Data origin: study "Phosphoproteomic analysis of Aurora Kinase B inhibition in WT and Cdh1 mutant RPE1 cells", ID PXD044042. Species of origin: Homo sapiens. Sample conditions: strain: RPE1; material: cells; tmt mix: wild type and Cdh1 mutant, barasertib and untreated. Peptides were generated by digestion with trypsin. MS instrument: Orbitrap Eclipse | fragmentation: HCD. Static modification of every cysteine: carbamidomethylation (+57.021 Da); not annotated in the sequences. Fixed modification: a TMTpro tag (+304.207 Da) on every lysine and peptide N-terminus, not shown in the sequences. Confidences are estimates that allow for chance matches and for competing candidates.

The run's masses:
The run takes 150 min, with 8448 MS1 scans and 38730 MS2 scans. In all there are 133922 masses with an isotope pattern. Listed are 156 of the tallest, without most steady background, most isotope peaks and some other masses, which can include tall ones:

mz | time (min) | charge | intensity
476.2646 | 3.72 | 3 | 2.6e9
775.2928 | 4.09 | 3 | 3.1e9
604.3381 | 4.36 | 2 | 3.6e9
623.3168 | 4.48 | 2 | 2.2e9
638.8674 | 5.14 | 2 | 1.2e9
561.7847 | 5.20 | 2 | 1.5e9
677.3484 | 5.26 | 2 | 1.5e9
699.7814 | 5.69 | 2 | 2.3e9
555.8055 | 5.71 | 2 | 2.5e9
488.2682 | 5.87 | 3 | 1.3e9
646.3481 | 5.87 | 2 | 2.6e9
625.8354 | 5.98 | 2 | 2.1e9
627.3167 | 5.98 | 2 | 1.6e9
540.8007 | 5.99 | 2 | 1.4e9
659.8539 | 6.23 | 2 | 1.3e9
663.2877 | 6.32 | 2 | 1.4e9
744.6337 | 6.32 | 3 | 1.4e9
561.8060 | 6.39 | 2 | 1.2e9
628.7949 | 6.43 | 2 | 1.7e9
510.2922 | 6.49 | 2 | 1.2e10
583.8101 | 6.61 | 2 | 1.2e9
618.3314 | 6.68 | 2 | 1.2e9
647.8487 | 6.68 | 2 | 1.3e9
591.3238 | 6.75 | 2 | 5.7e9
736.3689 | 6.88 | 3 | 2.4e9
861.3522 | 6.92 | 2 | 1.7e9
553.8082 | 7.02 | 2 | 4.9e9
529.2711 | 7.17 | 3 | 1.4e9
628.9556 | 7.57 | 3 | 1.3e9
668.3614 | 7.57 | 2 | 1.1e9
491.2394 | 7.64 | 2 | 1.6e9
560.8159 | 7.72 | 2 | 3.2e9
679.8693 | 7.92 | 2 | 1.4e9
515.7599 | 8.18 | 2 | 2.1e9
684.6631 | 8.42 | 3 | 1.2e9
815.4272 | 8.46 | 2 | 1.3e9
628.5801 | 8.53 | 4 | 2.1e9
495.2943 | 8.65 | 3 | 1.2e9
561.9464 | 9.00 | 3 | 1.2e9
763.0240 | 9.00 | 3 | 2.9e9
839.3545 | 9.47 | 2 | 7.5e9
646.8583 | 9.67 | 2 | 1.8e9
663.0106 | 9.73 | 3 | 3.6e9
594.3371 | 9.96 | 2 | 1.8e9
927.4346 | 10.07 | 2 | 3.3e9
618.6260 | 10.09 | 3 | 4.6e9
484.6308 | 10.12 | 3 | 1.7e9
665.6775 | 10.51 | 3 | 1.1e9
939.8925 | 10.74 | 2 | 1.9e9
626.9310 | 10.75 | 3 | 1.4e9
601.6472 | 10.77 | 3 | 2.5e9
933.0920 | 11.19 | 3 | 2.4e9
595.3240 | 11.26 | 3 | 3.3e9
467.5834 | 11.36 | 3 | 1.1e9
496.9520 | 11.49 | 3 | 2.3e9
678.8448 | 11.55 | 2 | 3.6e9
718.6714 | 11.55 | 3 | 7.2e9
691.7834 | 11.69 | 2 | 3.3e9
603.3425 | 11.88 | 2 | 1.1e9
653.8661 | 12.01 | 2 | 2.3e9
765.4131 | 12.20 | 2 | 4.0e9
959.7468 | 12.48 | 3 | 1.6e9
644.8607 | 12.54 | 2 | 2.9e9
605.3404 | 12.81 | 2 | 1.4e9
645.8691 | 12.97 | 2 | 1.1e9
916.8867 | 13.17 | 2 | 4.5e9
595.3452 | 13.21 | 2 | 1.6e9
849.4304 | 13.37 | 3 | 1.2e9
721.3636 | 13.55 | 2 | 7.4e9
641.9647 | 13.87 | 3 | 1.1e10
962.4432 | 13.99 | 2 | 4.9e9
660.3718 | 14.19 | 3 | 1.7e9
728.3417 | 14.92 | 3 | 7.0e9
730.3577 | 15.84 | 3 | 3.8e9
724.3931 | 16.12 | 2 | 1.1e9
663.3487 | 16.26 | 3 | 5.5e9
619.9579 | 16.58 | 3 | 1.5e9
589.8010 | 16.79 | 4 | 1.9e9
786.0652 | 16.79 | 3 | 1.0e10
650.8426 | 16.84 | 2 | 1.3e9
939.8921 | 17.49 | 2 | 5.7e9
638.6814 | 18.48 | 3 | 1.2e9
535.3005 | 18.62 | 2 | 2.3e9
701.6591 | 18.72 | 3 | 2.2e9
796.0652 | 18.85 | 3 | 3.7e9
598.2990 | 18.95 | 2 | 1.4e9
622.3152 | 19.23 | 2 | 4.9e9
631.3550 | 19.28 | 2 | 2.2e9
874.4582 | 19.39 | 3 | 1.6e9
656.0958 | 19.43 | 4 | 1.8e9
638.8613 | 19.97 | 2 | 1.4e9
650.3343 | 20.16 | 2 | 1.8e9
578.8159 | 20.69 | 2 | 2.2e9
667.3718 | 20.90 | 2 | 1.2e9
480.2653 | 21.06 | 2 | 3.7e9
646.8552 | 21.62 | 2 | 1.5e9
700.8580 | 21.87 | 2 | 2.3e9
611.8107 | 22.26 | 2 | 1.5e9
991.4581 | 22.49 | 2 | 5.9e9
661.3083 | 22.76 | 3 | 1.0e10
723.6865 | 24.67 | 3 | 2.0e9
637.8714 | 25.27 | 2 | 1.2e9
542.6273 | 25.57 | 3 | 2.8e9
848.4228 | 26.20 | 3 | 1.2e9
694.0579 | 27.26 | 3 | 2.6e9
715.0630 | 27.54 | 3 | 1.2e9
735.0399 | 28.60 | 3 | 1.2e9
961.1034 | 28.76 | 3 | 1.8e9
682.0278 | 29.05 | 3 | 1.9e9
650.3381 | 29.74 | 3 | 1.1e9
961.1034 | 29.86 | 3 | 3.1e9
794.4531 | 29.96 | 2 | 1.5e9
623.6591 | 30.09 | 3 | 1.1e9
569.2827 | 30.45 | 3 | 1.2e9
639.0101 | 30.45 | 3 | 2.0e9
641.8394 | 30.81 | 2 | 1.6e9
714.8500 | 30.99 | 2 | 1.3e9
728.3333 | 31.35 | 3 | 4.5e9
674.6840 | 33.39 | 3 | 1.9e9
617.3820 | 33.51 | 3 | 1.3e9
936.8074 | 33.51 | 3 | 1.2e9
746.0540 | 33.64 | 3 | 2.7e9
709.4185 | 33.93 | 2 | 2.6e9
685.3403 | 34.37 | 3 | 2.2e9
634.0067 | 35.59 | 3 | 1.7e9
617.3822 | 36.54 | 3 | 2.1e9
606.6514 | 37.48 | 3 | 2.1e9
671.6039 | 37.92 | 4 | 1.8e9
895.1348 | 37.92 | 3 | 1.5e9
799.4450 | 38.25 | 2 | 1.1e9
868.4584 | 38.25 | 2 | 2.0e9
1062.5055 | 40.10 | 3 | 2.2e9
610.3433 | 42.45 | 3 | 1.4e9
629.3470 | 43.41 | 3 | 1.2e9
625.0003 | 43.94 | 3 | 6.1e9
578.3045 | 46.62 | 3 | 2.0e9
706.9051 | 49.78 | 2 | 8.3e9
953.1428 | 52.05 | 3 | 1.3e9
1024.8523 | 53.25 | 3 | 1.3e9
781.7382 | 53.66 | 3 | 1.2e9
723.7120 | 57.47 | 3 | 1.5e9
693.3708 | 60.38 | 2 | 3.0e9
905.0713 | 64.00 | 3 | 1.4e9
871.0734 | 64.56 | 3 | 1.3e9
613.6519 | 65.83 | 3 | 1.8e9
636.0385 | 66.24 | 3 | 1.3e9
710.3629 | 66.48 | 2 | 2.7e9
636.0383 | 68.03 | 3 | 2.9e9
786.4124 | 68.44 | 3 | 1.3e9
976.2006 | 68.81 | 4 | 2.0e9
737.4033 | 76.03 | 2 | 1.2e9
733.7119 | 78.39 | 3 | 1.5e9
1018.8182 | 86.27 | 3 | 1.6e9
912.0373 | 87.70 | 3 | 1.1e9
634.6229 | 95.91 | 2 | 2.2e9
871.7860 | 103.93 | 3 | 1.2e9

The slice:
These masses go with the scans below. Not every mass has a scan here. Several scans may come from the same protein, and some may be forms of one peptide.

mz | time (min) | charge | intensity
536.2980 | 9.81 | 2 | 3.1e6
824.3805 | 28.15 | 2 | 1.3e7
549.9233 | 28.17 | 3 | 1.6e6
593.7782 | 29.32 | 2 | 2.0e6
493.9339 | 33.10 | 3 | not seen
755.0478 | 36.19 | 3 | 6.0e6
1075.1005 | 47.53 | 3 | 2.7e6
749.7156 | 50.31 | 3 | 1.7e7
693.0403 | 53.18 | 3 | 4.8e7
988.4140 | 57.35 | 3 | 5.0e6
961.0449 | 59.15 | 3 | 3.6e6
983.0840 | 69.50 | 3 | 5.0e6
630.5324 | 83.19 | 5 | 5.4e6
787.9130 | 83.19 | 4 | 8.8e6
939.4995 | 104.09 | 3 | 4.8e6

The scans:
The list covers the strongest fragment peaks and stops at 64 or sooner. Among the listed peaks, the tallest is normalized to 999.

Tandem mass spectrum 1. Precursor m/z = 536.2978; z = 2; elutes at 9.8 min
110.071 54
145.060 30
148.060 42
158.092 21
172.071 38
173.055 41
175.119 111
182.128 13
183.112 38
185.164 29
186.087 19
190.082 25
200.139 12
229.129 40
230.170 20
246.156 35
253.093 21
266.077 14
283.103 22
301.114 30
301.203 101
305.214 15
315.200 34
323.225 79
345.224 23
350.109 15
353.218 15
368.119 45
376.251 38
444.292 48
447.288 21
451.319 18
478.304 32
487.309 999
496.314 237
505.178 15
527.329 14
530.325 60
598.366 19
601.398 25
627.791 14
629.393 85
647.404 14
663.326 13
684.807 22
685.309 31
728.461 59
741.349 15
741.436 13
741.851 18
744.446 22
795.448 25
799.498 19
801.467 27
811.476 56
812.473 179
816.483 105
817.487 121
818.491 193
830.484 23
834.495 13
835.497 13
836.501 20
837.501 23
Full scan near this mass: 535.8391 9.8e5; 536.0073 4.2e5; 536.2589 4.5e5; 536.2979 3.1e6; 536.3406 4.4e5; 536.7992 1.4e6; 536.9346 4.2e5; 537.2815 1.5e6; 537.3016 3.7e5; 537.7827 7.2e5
Top candidate: AAT(ph)VVAR (confidence 99%)
What each peak is: y1 +R (175.119); y2 +A (246.156); y3 +V (345.224); y4 +V (444.292); b1 +A (376.251); b2 +A (447.288); y1-NH3 (158.092); y2-NH3 (229.129); y5-H3PO4 (527.329); y6-H3PO4 (598.366); b3-H3PO4 (530.325); b4-H3PO4 (629.393); b5-H3PO4 (728.461); b6-H3PO4 (799.498); parent-H3PO4++ (487.309); whole tag (305.214)

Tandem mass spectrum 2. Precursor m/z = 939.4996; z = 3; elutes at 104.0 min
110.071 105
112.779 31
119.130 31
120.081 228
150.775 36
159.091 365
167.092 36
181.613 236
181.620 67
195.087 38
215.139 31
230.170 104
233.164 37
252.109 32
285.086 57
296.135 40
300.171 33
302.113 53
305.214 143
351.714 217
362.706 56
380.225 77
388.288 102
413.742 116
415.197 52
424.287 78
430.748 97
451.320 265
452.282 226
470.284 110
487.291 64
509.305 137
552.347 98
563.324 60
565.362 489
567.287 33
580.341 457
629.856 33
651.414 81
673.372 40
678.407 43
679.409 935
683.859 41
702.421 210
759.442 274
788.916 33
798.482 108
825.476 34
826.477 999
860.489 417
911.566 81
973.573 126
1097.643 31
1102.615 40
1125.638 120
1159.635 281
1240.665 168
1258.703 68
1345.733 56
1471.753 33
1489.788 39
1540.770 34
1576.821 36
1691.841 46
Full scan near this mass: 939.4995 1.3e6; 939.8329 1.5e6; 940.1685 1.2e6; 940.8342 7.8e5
Top candidate: FGAVFLWDSGSSVGEITGHNK (confidence 99%)
What each peak is: y1 +K (451.320); y2 +N (565.362); y3 +H (702.421); y3++ (351.714); y4 +G (759.442); y4++ (380.225); y5 +T (860.489); y5++ (430.748); y6 +I (973.573); y6++ (487.291); y7 +E (1102.615); y8 +G (1159.635); y9 +V (1258.703); y9++ (629.856); y10 +S (1345.733); y10++ (673.372); y12 +GS (1489.788); y13 +S (1576.821); y13++ (788.916); y14 +D (1691.841); b1 +F (452.282); b2 +G (509.305); b3 +A (580.341); b4 +V (679.409); b5 +F (826.477); b7 +LW (1125.638); b8 +D (1240.665); b11 +SGS (1471.753); b12-H2O (1540.770); a1 (424.287); a3 (552.347); a4 (651.414); a5 (798.482); a7 (1097.643); internal-GH-CO (167.092); internal-GH (195.087); internal-IT (215.139); internal-HN (252.109); internal-TGH (296.135); internal-LW (300.171); internal-WD (302.113); internal-LWD (415.197); H immonium (110.071); F immonium (120.081); W immonium (159.091); whole tag (305.214)

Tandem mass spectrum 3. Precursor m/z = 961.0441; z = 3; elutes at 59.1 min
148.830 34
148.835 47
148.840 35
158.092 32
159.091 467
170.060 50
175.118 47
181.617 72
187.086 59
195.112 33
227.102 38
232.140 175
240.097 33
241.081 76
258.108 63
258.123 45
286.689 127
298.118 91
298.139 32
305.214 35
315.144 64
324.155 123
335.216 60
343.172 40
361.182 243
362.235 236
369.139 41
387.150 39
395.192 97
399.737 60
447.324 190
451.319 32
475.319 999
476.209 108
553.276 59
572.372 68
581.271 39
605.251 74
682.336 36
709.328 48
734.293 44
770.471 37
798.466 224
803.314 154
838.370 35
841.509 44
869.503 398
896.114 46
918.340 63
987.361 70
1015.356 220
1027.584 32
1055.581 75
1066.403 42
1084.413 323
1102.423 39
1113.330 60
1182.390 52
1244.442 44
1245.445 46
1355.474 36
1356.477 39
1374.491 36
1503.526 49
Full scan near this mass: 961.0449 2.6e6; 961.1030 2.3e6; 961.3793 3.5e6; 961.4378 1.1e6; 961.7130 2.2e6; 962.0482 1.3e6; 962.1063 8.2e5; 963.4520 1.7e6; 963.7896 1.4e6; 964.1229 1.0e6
Top candidate: GLPPEAWQEECPS(ph)DS(ph)EEDEGR (confidence 99%)
What each peak is: y1 +R (175.118); y2 +G (232.140); y3 +E (361.182); y4 +D (476.209); y5 +E (605.251); y6 +E (734.293); b1 +G (362.235); b2 +L (475.319); b3 +P (572.372); b5 +PE (798.466); b6 +A (869.503); b7 +W (1055.581); y1-NH3 (158.092); y3-H2O (343.172); y7-H3PO4 (803.314); y8-H3PO4 (918.340); y10-H3PO4 (1182.390); a2 (447.324); a5 (770.471); a6 (841.509); a7 (1027.584); internal-PP (195.112); internal-PE (227.102); internal-QE-H2O (240.097); internal-QE (258.108); internal-AW (258.123); internal-PEA (298.139); internal-WQ (315.144); internal-PPE (324.155); internal-QEE-H2O (369.139); internal-QEE (387.150); internal-PPEA (395.192); internal-PPEAW (581.271); internal-PPEAWQ (709.328); W immonium (159.091); whole tag (305.214)

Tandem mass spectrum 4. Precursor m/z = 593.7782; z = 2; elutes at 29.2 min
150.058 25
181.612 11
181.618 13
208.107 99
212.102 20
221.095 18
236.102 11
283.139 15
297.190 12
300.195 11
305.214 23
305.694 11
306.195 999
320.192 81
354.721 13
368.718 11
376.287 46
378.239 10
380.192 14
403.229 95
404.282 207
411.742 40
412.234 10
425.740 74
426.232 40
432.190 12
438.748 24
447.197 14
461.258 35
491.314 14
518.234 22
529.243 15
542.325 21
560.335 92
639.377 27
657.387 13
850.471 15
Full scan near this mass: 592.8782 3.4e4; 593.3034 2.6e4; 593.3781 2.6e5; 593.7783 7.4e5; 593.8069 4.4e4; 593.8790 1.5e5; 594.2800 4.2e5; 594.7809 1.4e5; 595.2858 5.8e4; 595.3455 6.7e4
Top candidate: VSS(ph)PPNAM (confidence 99%)
What each peak is: y1 +M (150.058); y2 +A (221.095); y4 +PN (432.190); y5 +P (529.243); b1 +V (404.282); b2 +S (491.314); b3-H3PO4 (560.335); b4-H3PO4 (657.387); a1 (376.287); whole tag (305.214)

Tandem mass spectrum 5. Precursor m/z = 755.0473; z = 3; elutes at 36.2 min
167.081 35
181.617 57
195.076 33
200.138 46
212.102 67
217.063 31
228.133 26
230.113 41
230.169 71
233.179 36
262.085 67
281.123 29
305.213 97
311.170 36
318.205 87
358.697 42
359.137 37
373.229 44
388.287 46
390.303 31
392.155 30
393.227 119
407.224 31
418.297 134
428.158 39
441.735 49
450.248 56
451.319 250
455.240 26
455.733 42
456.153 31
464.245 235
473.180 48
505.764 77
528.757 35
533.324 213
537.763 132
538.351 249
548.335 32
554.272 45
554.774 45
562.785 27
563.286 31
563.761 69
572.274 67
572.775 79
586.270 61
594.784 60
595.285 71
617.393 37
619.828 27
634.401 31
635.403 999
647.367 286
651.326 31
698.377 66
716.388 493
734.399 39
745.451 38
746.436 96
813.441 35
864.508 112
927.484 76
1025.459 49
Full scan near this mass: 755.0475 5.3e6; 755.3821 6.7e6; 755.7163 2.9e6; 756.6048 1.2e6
Top candidate: LDNS(ph)PNM(ox)NITQPSK (confidence 99%)
What each peak is: y1 +K (451.319); y2 +S (538.351); y3 +P (635.403); y3++ (318.205); y5 +TQ (864.508); b1 +L (418.297); b2 +D (533.324); b3 +N (647.367); b6 +S(ph)PN (1025.459); y3-H2O (617.393); y4-H2O (745.451); y4-NH3 (746.436); y4-H2O++ (373.229); b4-H3PO4 (716.388); b5-H3PO4 (813.441); b6-H3PO4 (927.484); a1 (390.303); internal-NI-CO (200.138); internal-PN (212.102); internal-NI (228.133); internal-TQ (230.113); internal-NM(ox) (262.085); internal-PNM(ox) (359.137); internal-PNM(ox)N (473.180); whole tag (305.213)

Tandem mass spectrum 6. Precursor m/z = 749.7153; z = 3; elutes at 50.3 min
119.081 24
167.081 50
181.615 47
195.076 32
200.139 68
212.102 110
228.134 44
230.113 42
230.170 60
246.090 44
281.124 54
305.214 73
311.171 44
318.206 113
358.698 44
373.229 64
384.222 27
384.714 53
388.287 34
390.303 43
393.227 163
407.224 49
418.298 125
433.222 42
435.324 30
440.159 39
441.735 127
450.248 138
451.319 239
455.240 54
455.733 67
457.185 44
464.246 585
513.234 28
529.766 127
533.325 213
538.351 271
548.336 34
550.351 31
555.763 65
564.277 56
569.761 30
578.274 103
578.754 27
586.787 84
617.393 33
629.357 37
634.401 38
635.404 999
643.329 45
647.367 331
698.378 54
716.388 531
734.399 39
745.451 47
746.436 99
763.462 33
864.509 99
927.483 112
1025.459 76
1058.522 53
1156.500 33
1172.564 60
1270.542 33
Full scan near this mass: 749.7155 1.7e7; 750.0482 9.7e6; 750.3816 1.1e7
Compared with scan 5, this peptide measures about 16.00 Da lighter. Recurring here: scan 5's b2, b3, b6, y1, y2, y3, y3++ and y5.
Top candidate: LDNS(ph)PNMNITQPSK (confidence 99%)
What each peak is: y1 +K (451.319); y2 +S (538.351); y3 +P (635.404); y3++ (318.206); y4 +Q (763.462); y5 +T (864.509); b1 +L (418.298); b2 +D (533.325); b3 +N (647.367); b6 +S(ph)PN (1025.459); b7 +M (1156.500); b8 +N (1270.542); y3-H2O (617.393); y4-H2O (745.451); y4-NH3 (746.436); y4-H2O++ (373.229); b3-H2O (629.357); b4-H3PO4 (716.388); b6-H3PO4 (927.483); b7-H3PO4 (1058.522); b8-H3PO4 (1172.564); a1 (390.303); internal-NI-CO (200.139); internal-PN (212.102); internal-NI (228.134); internal-TQ (230.113); internal-NM (246.090); internal-PNMN (457.185); whole tag (305.214)

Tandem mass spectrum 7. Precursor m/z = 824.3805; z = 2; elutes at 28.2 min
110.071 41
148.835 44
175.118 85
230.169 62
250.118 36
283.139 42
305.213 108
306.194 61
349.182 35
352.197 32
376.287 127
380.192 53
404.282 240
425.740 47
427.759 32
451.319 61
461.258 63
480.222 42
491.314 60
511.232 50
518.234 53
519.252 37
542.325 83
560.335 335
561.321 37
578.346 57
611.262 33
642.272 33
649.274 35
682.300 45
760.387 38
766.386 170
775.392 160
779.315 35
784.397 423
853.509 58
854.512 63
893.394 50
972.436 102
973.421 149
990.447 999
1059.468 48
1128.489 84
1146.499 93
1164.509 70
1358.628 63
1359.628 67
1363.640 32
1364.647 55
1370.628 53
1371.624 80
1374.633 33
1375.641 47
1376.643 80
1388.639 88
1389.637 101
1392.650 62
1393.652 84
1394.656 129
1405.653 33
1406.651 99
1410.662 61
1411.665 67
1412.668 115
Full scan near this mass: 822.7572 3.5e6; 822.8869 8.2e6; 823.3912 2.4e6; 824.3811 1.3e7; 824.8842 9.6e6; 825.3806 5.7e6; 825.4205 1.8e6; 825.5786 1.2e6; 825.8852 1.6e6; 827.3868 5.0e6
Against scan 4, this peptide measures about 461.20 Da heavier. Recurring here: that scan's b1 and b2. Moved by the same mass: that scan's y1 to 611.262 (y5 here), y2 to 682.300 (y6 here), y4 to 893.394 (y8 here), y5 to 990.447 (y9 here).
Top candidate: VSS(ph)PPNAMMSSR (confidence 99%)
What each peak is: y1 +R (175.118); y3 +SS (349.182); y4 +M (480.222); y5 +M (611.262); y6 +A (682.300); y8 +PN (893.394); y9 +P (990.447); b1 +V (404.282); b2 +S (491.314); y7-NH3 (779.315); y9-H2O (972.436); y9-NH3 (973.421); y10-H3PO4 (1059.468); y11-H3PO4 (1146.499); b3-H3PO4 (560.335); a1 (376.287); parent-H3PO4++ (775.392); internal-PNA (283.139); internal-PPNA (380.192); internal-PPNAM (511.232); internal-PPNAMM (642.272); whole tag (305.213)

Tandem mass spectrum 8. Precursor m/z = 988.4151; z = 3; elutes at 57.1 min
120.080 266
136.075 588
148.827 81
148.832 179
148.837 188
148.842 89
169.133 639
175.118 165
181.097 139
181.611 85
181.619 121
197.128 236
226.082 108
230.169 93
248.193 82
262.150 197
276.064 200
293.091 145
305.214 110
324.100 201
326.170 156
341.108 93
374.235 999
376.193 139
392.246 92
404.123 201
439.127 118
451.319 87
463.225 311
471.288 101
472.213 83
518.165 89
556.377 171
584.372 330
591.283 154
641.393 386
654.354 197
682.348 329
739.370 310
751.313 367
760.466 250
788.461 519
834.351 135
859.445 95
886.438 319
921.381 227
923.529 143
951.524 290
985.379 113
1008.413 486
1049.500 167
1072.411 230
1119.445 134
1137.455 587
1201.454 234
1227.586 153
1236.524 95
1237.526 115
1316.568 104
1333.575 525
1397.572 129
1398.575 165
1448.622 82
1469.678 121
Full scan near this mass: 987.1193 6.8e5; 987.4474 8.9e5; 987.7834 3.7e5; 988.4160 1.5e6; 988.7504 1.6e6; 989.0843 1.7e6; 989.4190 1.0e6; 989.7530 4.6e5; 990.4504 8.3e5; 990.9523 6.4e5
Top candidate: S(ph)PLGFYCDQNPVESSM(ox)CQSNSR (confidence 99%)
What each peak is: y1 +R (175.118); y2 +S (262.150); y3 +N (376.193); y4 +S (463.225); y5 +Q (591.283); y6 +C (751.313); y8 +SM(ox) (985.379); y9 +S (1072.411); y10 +E (1201.454); y12 +PV (1397.572); b1 +S(ph) (472.213); b3 +PL (682.348); b4 +G (739.370); b5 +F (886.438); b6 +Y (1049.500); y7-CH4SO (834.351); y8-CH4SO (921.381); y9-CH4SO (1008.413); y10-CH4SO (1137.455); y11-CH4SO (1236.524); y12-CH4SO (1333.575); b2-H3PO4 (471.288); b3-H3PO4 (584.372); b4-H3PO4 (641.393); b5-H3PO4 (788.461); b6-H3PO4 (951.524); a3 (654.354); internal-PV-CO (169.133); internal-PV (197.128); internal-CD (276.064); internal-YC (324.100); internal-PVE (326.170); internal-CDQ (404.123); internal-YCD (439.127); internal-CDQN (518.165); F immonium (120.080); Y immonium (136.075); whole tag (305.214); y11-CH4SO 13C (1237.526); y12 13C (1398.575)

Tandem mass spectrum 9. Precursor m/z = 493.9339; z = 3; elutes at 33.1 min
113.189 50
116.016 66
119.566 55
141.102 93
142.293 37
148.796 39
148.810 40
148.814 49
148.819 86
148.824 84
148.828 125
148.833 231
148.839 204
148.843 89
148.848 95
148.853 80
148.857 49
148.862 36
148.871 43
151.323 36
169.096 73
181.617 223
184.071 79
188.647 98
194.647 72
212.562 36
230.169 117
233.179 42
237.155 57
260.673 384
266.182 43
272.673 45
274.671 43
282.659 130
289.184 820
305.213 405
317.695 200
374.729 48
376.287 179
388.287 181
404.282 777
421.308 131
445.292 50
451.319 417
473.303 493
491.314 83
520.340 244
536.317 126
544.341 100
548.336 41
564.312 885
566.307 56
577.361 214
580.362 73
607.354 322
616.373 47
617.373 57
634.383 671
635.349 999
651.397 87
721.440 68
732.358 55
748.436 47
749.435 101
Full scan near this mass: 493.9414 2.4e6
Top candidate: VCALGGS(ph)K (confidence 99%)
What each peak is: y1 +K (451.319); y4 +GGS(ph) (732.358); b1 +V (404.282); b2 +C (564.312); b3 +A (635.349); b4 +L (748.436); y2-H3PO4 (520.340); y2-H3PO4++ (260.673); y3-H3PO4 (577.361); y3-H3PO4++ (289.184); y4-H3PO4 (634.383); y4-H3PO4++ (317.695); a1 (376.287); a2 (536.317); a3 (607.354); whole tag (305.213)

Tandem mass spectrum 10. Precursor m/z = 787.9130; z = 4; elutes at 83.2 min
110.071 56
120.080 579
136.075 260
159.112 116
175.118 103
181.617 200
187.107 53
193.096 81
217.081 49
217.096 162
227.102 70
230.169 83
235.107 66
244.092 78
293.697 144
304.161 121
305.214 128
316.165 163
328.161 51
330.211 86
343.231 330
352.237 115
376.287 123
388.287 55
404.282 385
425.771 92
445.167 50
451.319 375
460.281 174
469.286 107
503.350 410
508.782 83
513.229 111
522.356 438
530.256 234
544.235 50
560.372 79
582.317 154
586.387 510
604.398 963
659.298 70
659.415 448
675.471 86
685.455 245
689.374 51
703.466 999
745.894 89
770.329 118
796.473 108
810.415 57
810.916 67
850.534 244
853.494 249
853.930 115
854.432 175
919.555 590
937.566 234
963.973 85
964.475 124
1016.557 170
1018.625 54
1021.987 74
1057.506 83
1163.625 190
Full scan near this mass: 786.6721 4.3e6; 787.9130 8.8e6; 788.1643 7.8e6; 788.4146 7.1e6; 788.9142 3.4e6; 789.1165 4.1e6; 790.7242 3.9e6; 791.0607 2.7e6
Top candidate: VVTVFSVADGYSENNVFYGHHAK (confidence 99%)
What each peak is: y1 +K (451.319); y2 +A (522.356); y3 +H (659.415); y3++ (330.211); y4 +H (796.473); y5 +G (853.494); y6 +Y (1016.557); y6++ (508.782); y7 +F (1163.625); y7++ (582.317); y10++ +NNV (745.894); y11++ +E (810.415); y12++ +S (853.930); y14++ +GY (963.973); b1 +V (404.282); b2 +V (503.350); b3 +T (604.398); b4 +V (703.466); b5 +F (850.534); b6 +S (937.566); b3-H2O (586.387); b4-H2O (685.455); b6-H2O (919.555); b7-H2O (1018.625); a1 (376.287); a4 (675.471); internal-SV-CO (159.112); internal-SV (187.107); internal-SE (217.081); internal-FS-H2O (217.096); internal-FS (235.107); internal-EN (244.092); internal-NNV (328.161); internal-SENN (445.167); H immonium (110.071); F immonium (120.080); Y immonium (136.075); whole tag (305.214); y11++ 13C (810.916); y12++ 13C (854.432); y14++ 13C (964.475)

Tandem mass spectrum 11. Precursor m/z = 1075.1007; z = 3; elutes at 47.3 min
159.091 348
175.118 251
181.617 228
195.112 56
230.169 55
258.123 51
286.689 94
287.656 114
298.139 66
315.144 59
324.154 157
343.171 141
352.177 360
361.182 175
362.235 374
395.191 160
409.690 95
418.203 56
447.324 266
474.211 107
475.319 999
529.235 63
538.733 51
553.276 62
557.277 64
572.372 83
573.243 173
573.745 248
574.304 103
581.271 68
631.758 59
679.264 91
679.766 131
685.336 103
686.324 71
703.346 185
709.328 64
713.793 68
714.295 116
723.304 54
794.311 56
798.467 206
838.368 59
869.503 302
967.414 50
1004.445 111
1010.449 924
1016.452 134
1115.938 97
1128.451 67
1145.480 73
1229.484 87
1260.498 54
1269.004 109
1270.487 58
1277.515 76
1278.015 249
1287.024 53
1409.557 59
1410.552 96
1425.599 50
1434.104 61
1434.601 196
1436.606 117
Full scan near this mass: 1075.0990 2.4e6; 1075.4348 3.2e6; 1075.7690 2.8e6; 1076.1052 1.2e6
Compared with scan 3, this peptide measures about 342.17 Da heavier. The peaks in common include that scan's b1, b2, b3, b5, b6 and y1. Moved by the same mass: that scan's y2 to 574.304 (y5 here), y3 to 703.346 (y6 here).
Top candidate: GLPPEAWQEECPS(ph)DS(ph)EEDEGRGER (confidence 99%)
What each peak is: y1 +R (175.118); y3 +GE (361.182); y5 +GR (574.304); y5++ (287.656); y6 +E (703.346); y6++ (352.177); y7++ +D (409.690); y8++ +E (474.211); y9++ +E (538.733); b1 +G (362.235); b2 +L (475.319); b3 +P (572.372); b5 +PE (798.467); b6 +A (869.503); y3-H2O (343.171); y5-NH3 (557.277); y6-H2O (685.336); y6-NH3 (686.324); y10-H3PO4 (1145.480); y10-H3PO4++ (573.243); y11-H3PO4 (1260.498); a2 (447.324); internal-PP (195.112); internal-AW (258.123); internal-PEA (298.139); internal-WQ (315.144); internal-PPE (324.154); internal-PPEA (395.191); internal-PPEAW (581.271); internal-PPEAWQ (709.328); W immonium (159.091)

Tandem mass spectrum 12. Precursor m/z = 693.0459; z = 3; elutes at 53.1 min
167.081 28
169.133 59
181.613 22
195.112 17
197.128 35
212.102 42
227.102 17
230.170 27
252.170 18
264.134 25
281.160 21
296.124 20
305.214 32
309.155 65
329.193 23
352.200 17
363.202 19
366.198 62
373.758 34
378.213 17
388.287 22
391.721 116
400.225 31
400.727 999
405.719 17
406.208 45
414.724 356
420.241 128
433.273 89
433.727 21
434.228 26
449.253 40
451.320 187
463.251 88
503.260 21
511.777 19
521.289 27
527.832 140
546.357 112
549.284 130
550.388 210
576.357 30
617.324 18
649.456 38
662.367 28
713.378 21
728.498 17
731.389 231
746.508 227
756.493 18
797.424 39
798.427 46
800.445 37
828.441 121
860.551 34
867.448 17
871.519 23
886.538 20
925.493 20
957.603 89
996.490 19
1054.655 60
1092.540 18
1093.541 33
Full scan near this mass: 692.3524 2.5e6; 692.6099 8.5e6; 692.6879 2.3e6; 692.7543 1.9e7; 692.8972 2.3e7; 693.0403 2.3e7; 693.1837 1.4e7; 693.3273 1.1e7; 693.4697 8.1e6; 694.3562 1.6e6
Top candidate: DEIS(ph)PPPPNPVVK (confidence 99%)
What each peak is: y1 +K (451.320); y2 +V (550.388); y3 +V (649.456); y4 +P (746.508); y4++ (373.758); y5 +N (860.551); y6 +P (957.603); y7 +P (1054.655); y7++ (527.832); y8++ +P (576.357); b1 +D (420.241); b2 +E (549.284); b3 +I (662.367); y4-H2O (728.498); b4-H3PO4 (731.389); b5-H3PO4 (828.441); b6-H3PO4 (925.493); a2 (521.289); internal-PPN (309.155); internal-PPPN (406.208); internal-PPPPN (503.260); whole tag (305.214)

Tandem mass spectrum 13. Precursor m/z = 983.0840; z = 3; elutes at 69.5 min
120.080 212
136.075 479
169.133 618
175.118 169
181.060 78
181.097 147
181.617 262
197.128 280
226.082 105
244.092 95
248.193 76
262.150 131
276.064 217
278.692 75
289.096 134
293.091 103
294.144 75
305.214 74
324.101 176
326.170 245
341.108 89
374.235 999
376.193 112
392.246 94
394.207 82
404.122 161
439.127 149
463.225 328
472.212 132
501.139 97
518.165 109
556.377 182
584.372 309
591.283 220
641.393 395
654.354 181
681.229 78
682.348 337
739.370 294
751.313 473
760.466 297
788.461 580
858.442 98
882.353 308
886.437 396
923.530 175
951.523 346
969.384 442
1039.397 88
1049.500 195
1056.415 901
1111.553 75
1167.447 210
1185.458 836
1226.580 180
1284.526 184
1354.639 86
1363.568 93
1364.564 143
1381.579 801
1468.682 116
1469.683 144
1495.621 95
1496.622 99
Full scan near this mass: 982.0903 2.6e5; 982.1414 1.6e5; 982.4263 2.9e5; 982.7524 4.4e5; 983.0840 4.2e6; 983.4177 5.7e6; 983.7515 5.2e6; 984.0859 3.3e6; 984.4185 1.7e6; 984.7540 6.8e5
Compared with scan 8, the neutral mass is about 15.99 Da lighter. Shared peaks include that scan's b5, b6, y1, y2, y3, y4, y5 and y6. Shifted by that mass: that scan's y8 to 969.384, y9 to 1056.415, y10 to 1185.458, y12 to 1381.579.
Top candidate: S(ph)PLGFYCDQNPVESSMCQSNSR (confidence 99%)
What each peak is: y1 +R (175.118); y2 +S (262.150); y3 +N (376.193); y4 +S (463.225); y5 +Q (591.283); y6 +C (751.313); y7 +M (882.353); y8 +S (969.384); y9 +S (1056.415); y10 +E (1185.458); y11 +V (1284.526); y12 +P (1381.579); y13 +N (1495.621); b1 +S(ph) (472.212); b3 +PL (682.348); b4 +G (739.370); b5 +F (886.437); b6 +Y (1049.500); y9-NH3 (1039.397); y10-H2O (1167.447); y12-H2O (1363.568); y12-NH3 (1364.564); b3-H3PO4 (584.372); b4-H3PO4 (641.393); b5-H3PO4 (788.461); b6-H3PO4 (951.523); b7-H3PO4 (1111.553); b8-H3PO4 (1226.580); b9-H3PO4 (1354.639); b10-H3PO4 (1468.682); a3 (654.354); a5 (858.442); internal-PV-CO (169.133); internal-PV (197.128); internal-DQ (244.092); internal-CD (276.064); internal-CQ (289.096); internal-YC (324.101); internal-PVE (326.170); internal-CDQ (404.122); internal-YCD (439.127); internal-CDQN (518.165); F immonium (120.080); Y immonium (136.075); whole tag (305.214); b10-H3PO4 13C (1469.683); y13 13C (1496.622)

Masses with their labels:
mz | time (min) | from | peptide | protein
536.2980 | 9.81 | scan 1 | AAT(ph)VVAR | PRKAR1A (or a close relative)
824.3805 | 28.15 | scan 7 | VSS(ph)PPNAMMSSR | NCOA3
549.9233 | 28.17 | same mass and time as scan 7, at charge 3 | VSS(ph)PPNAMMSSR | NCOA3
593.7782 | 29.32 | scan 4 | VSS(ph)PPNAM | NCOA3
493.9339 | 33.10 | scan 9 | VCALGGS(ph)K | WDR1
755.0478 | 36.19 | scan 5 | LDNS(ph)PNM(ox)NITQPSK | NCOA3
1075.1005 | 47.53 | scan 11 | GLPPEAWQEECPS(ph)DS(ph)EEDEGRGER | FURIN
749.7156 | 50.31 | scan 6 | LDNS(ph)PNMNITQPSK | NCOA3
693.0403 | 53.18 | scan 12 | DEIS(ph)PPPPNPVVK | PRKAR1A
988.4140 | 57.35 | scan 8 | S(ph)PLGFYCDQNPVESSM(ox)CQSNSR | NCOA3
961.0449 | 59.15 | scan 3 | GLPPEAWQEECPS(ph)DS(ph)EEDEGR | FURIN
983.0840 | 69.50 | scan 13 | S(ph)PLGFYCDQNPVESSMCQSNSR | NCOA3
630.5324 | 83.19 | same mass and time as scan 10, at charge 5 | VVTVFSVADGYSENNVFYGHHAK | WDR1
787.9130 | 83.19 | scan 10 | VVTVFSVADGYSENNVFYGHHAK | WDR1
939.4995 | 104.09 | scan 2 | FGAVFLWDSGSSVGEITGHNK | WDR1

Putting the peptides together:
- Scans 1 and 12: 2 peptides of cAMP-dependent protein kinase type I-alpha regulatory subunit (PRKAR1A, P10644). These scans cover residues 80-92 and 336-342 of its 381 residues. 1 of the peptides could also come from a close relative.
- Scans 2, 9 and 10: 3 peptides of WD repeat-containing protein 1 (WDR1, O75083). These scans cover residues 127-147, 224-231 and 512-534 of its 606 residues.
- Scans 3 and 11: 2 peptides of Furin (FURIN, P09958). These scans cover residues 761-784 of its 794 residues.
- Scans 4, 5, 6, 7, 8 and 13: 4 peptides of Nuclear receptor coactivator 3 (NCOA3, Q9Y6Q9). These scans cover residues 548-561, 569-590 and 1328-1339 of its 1424 residues.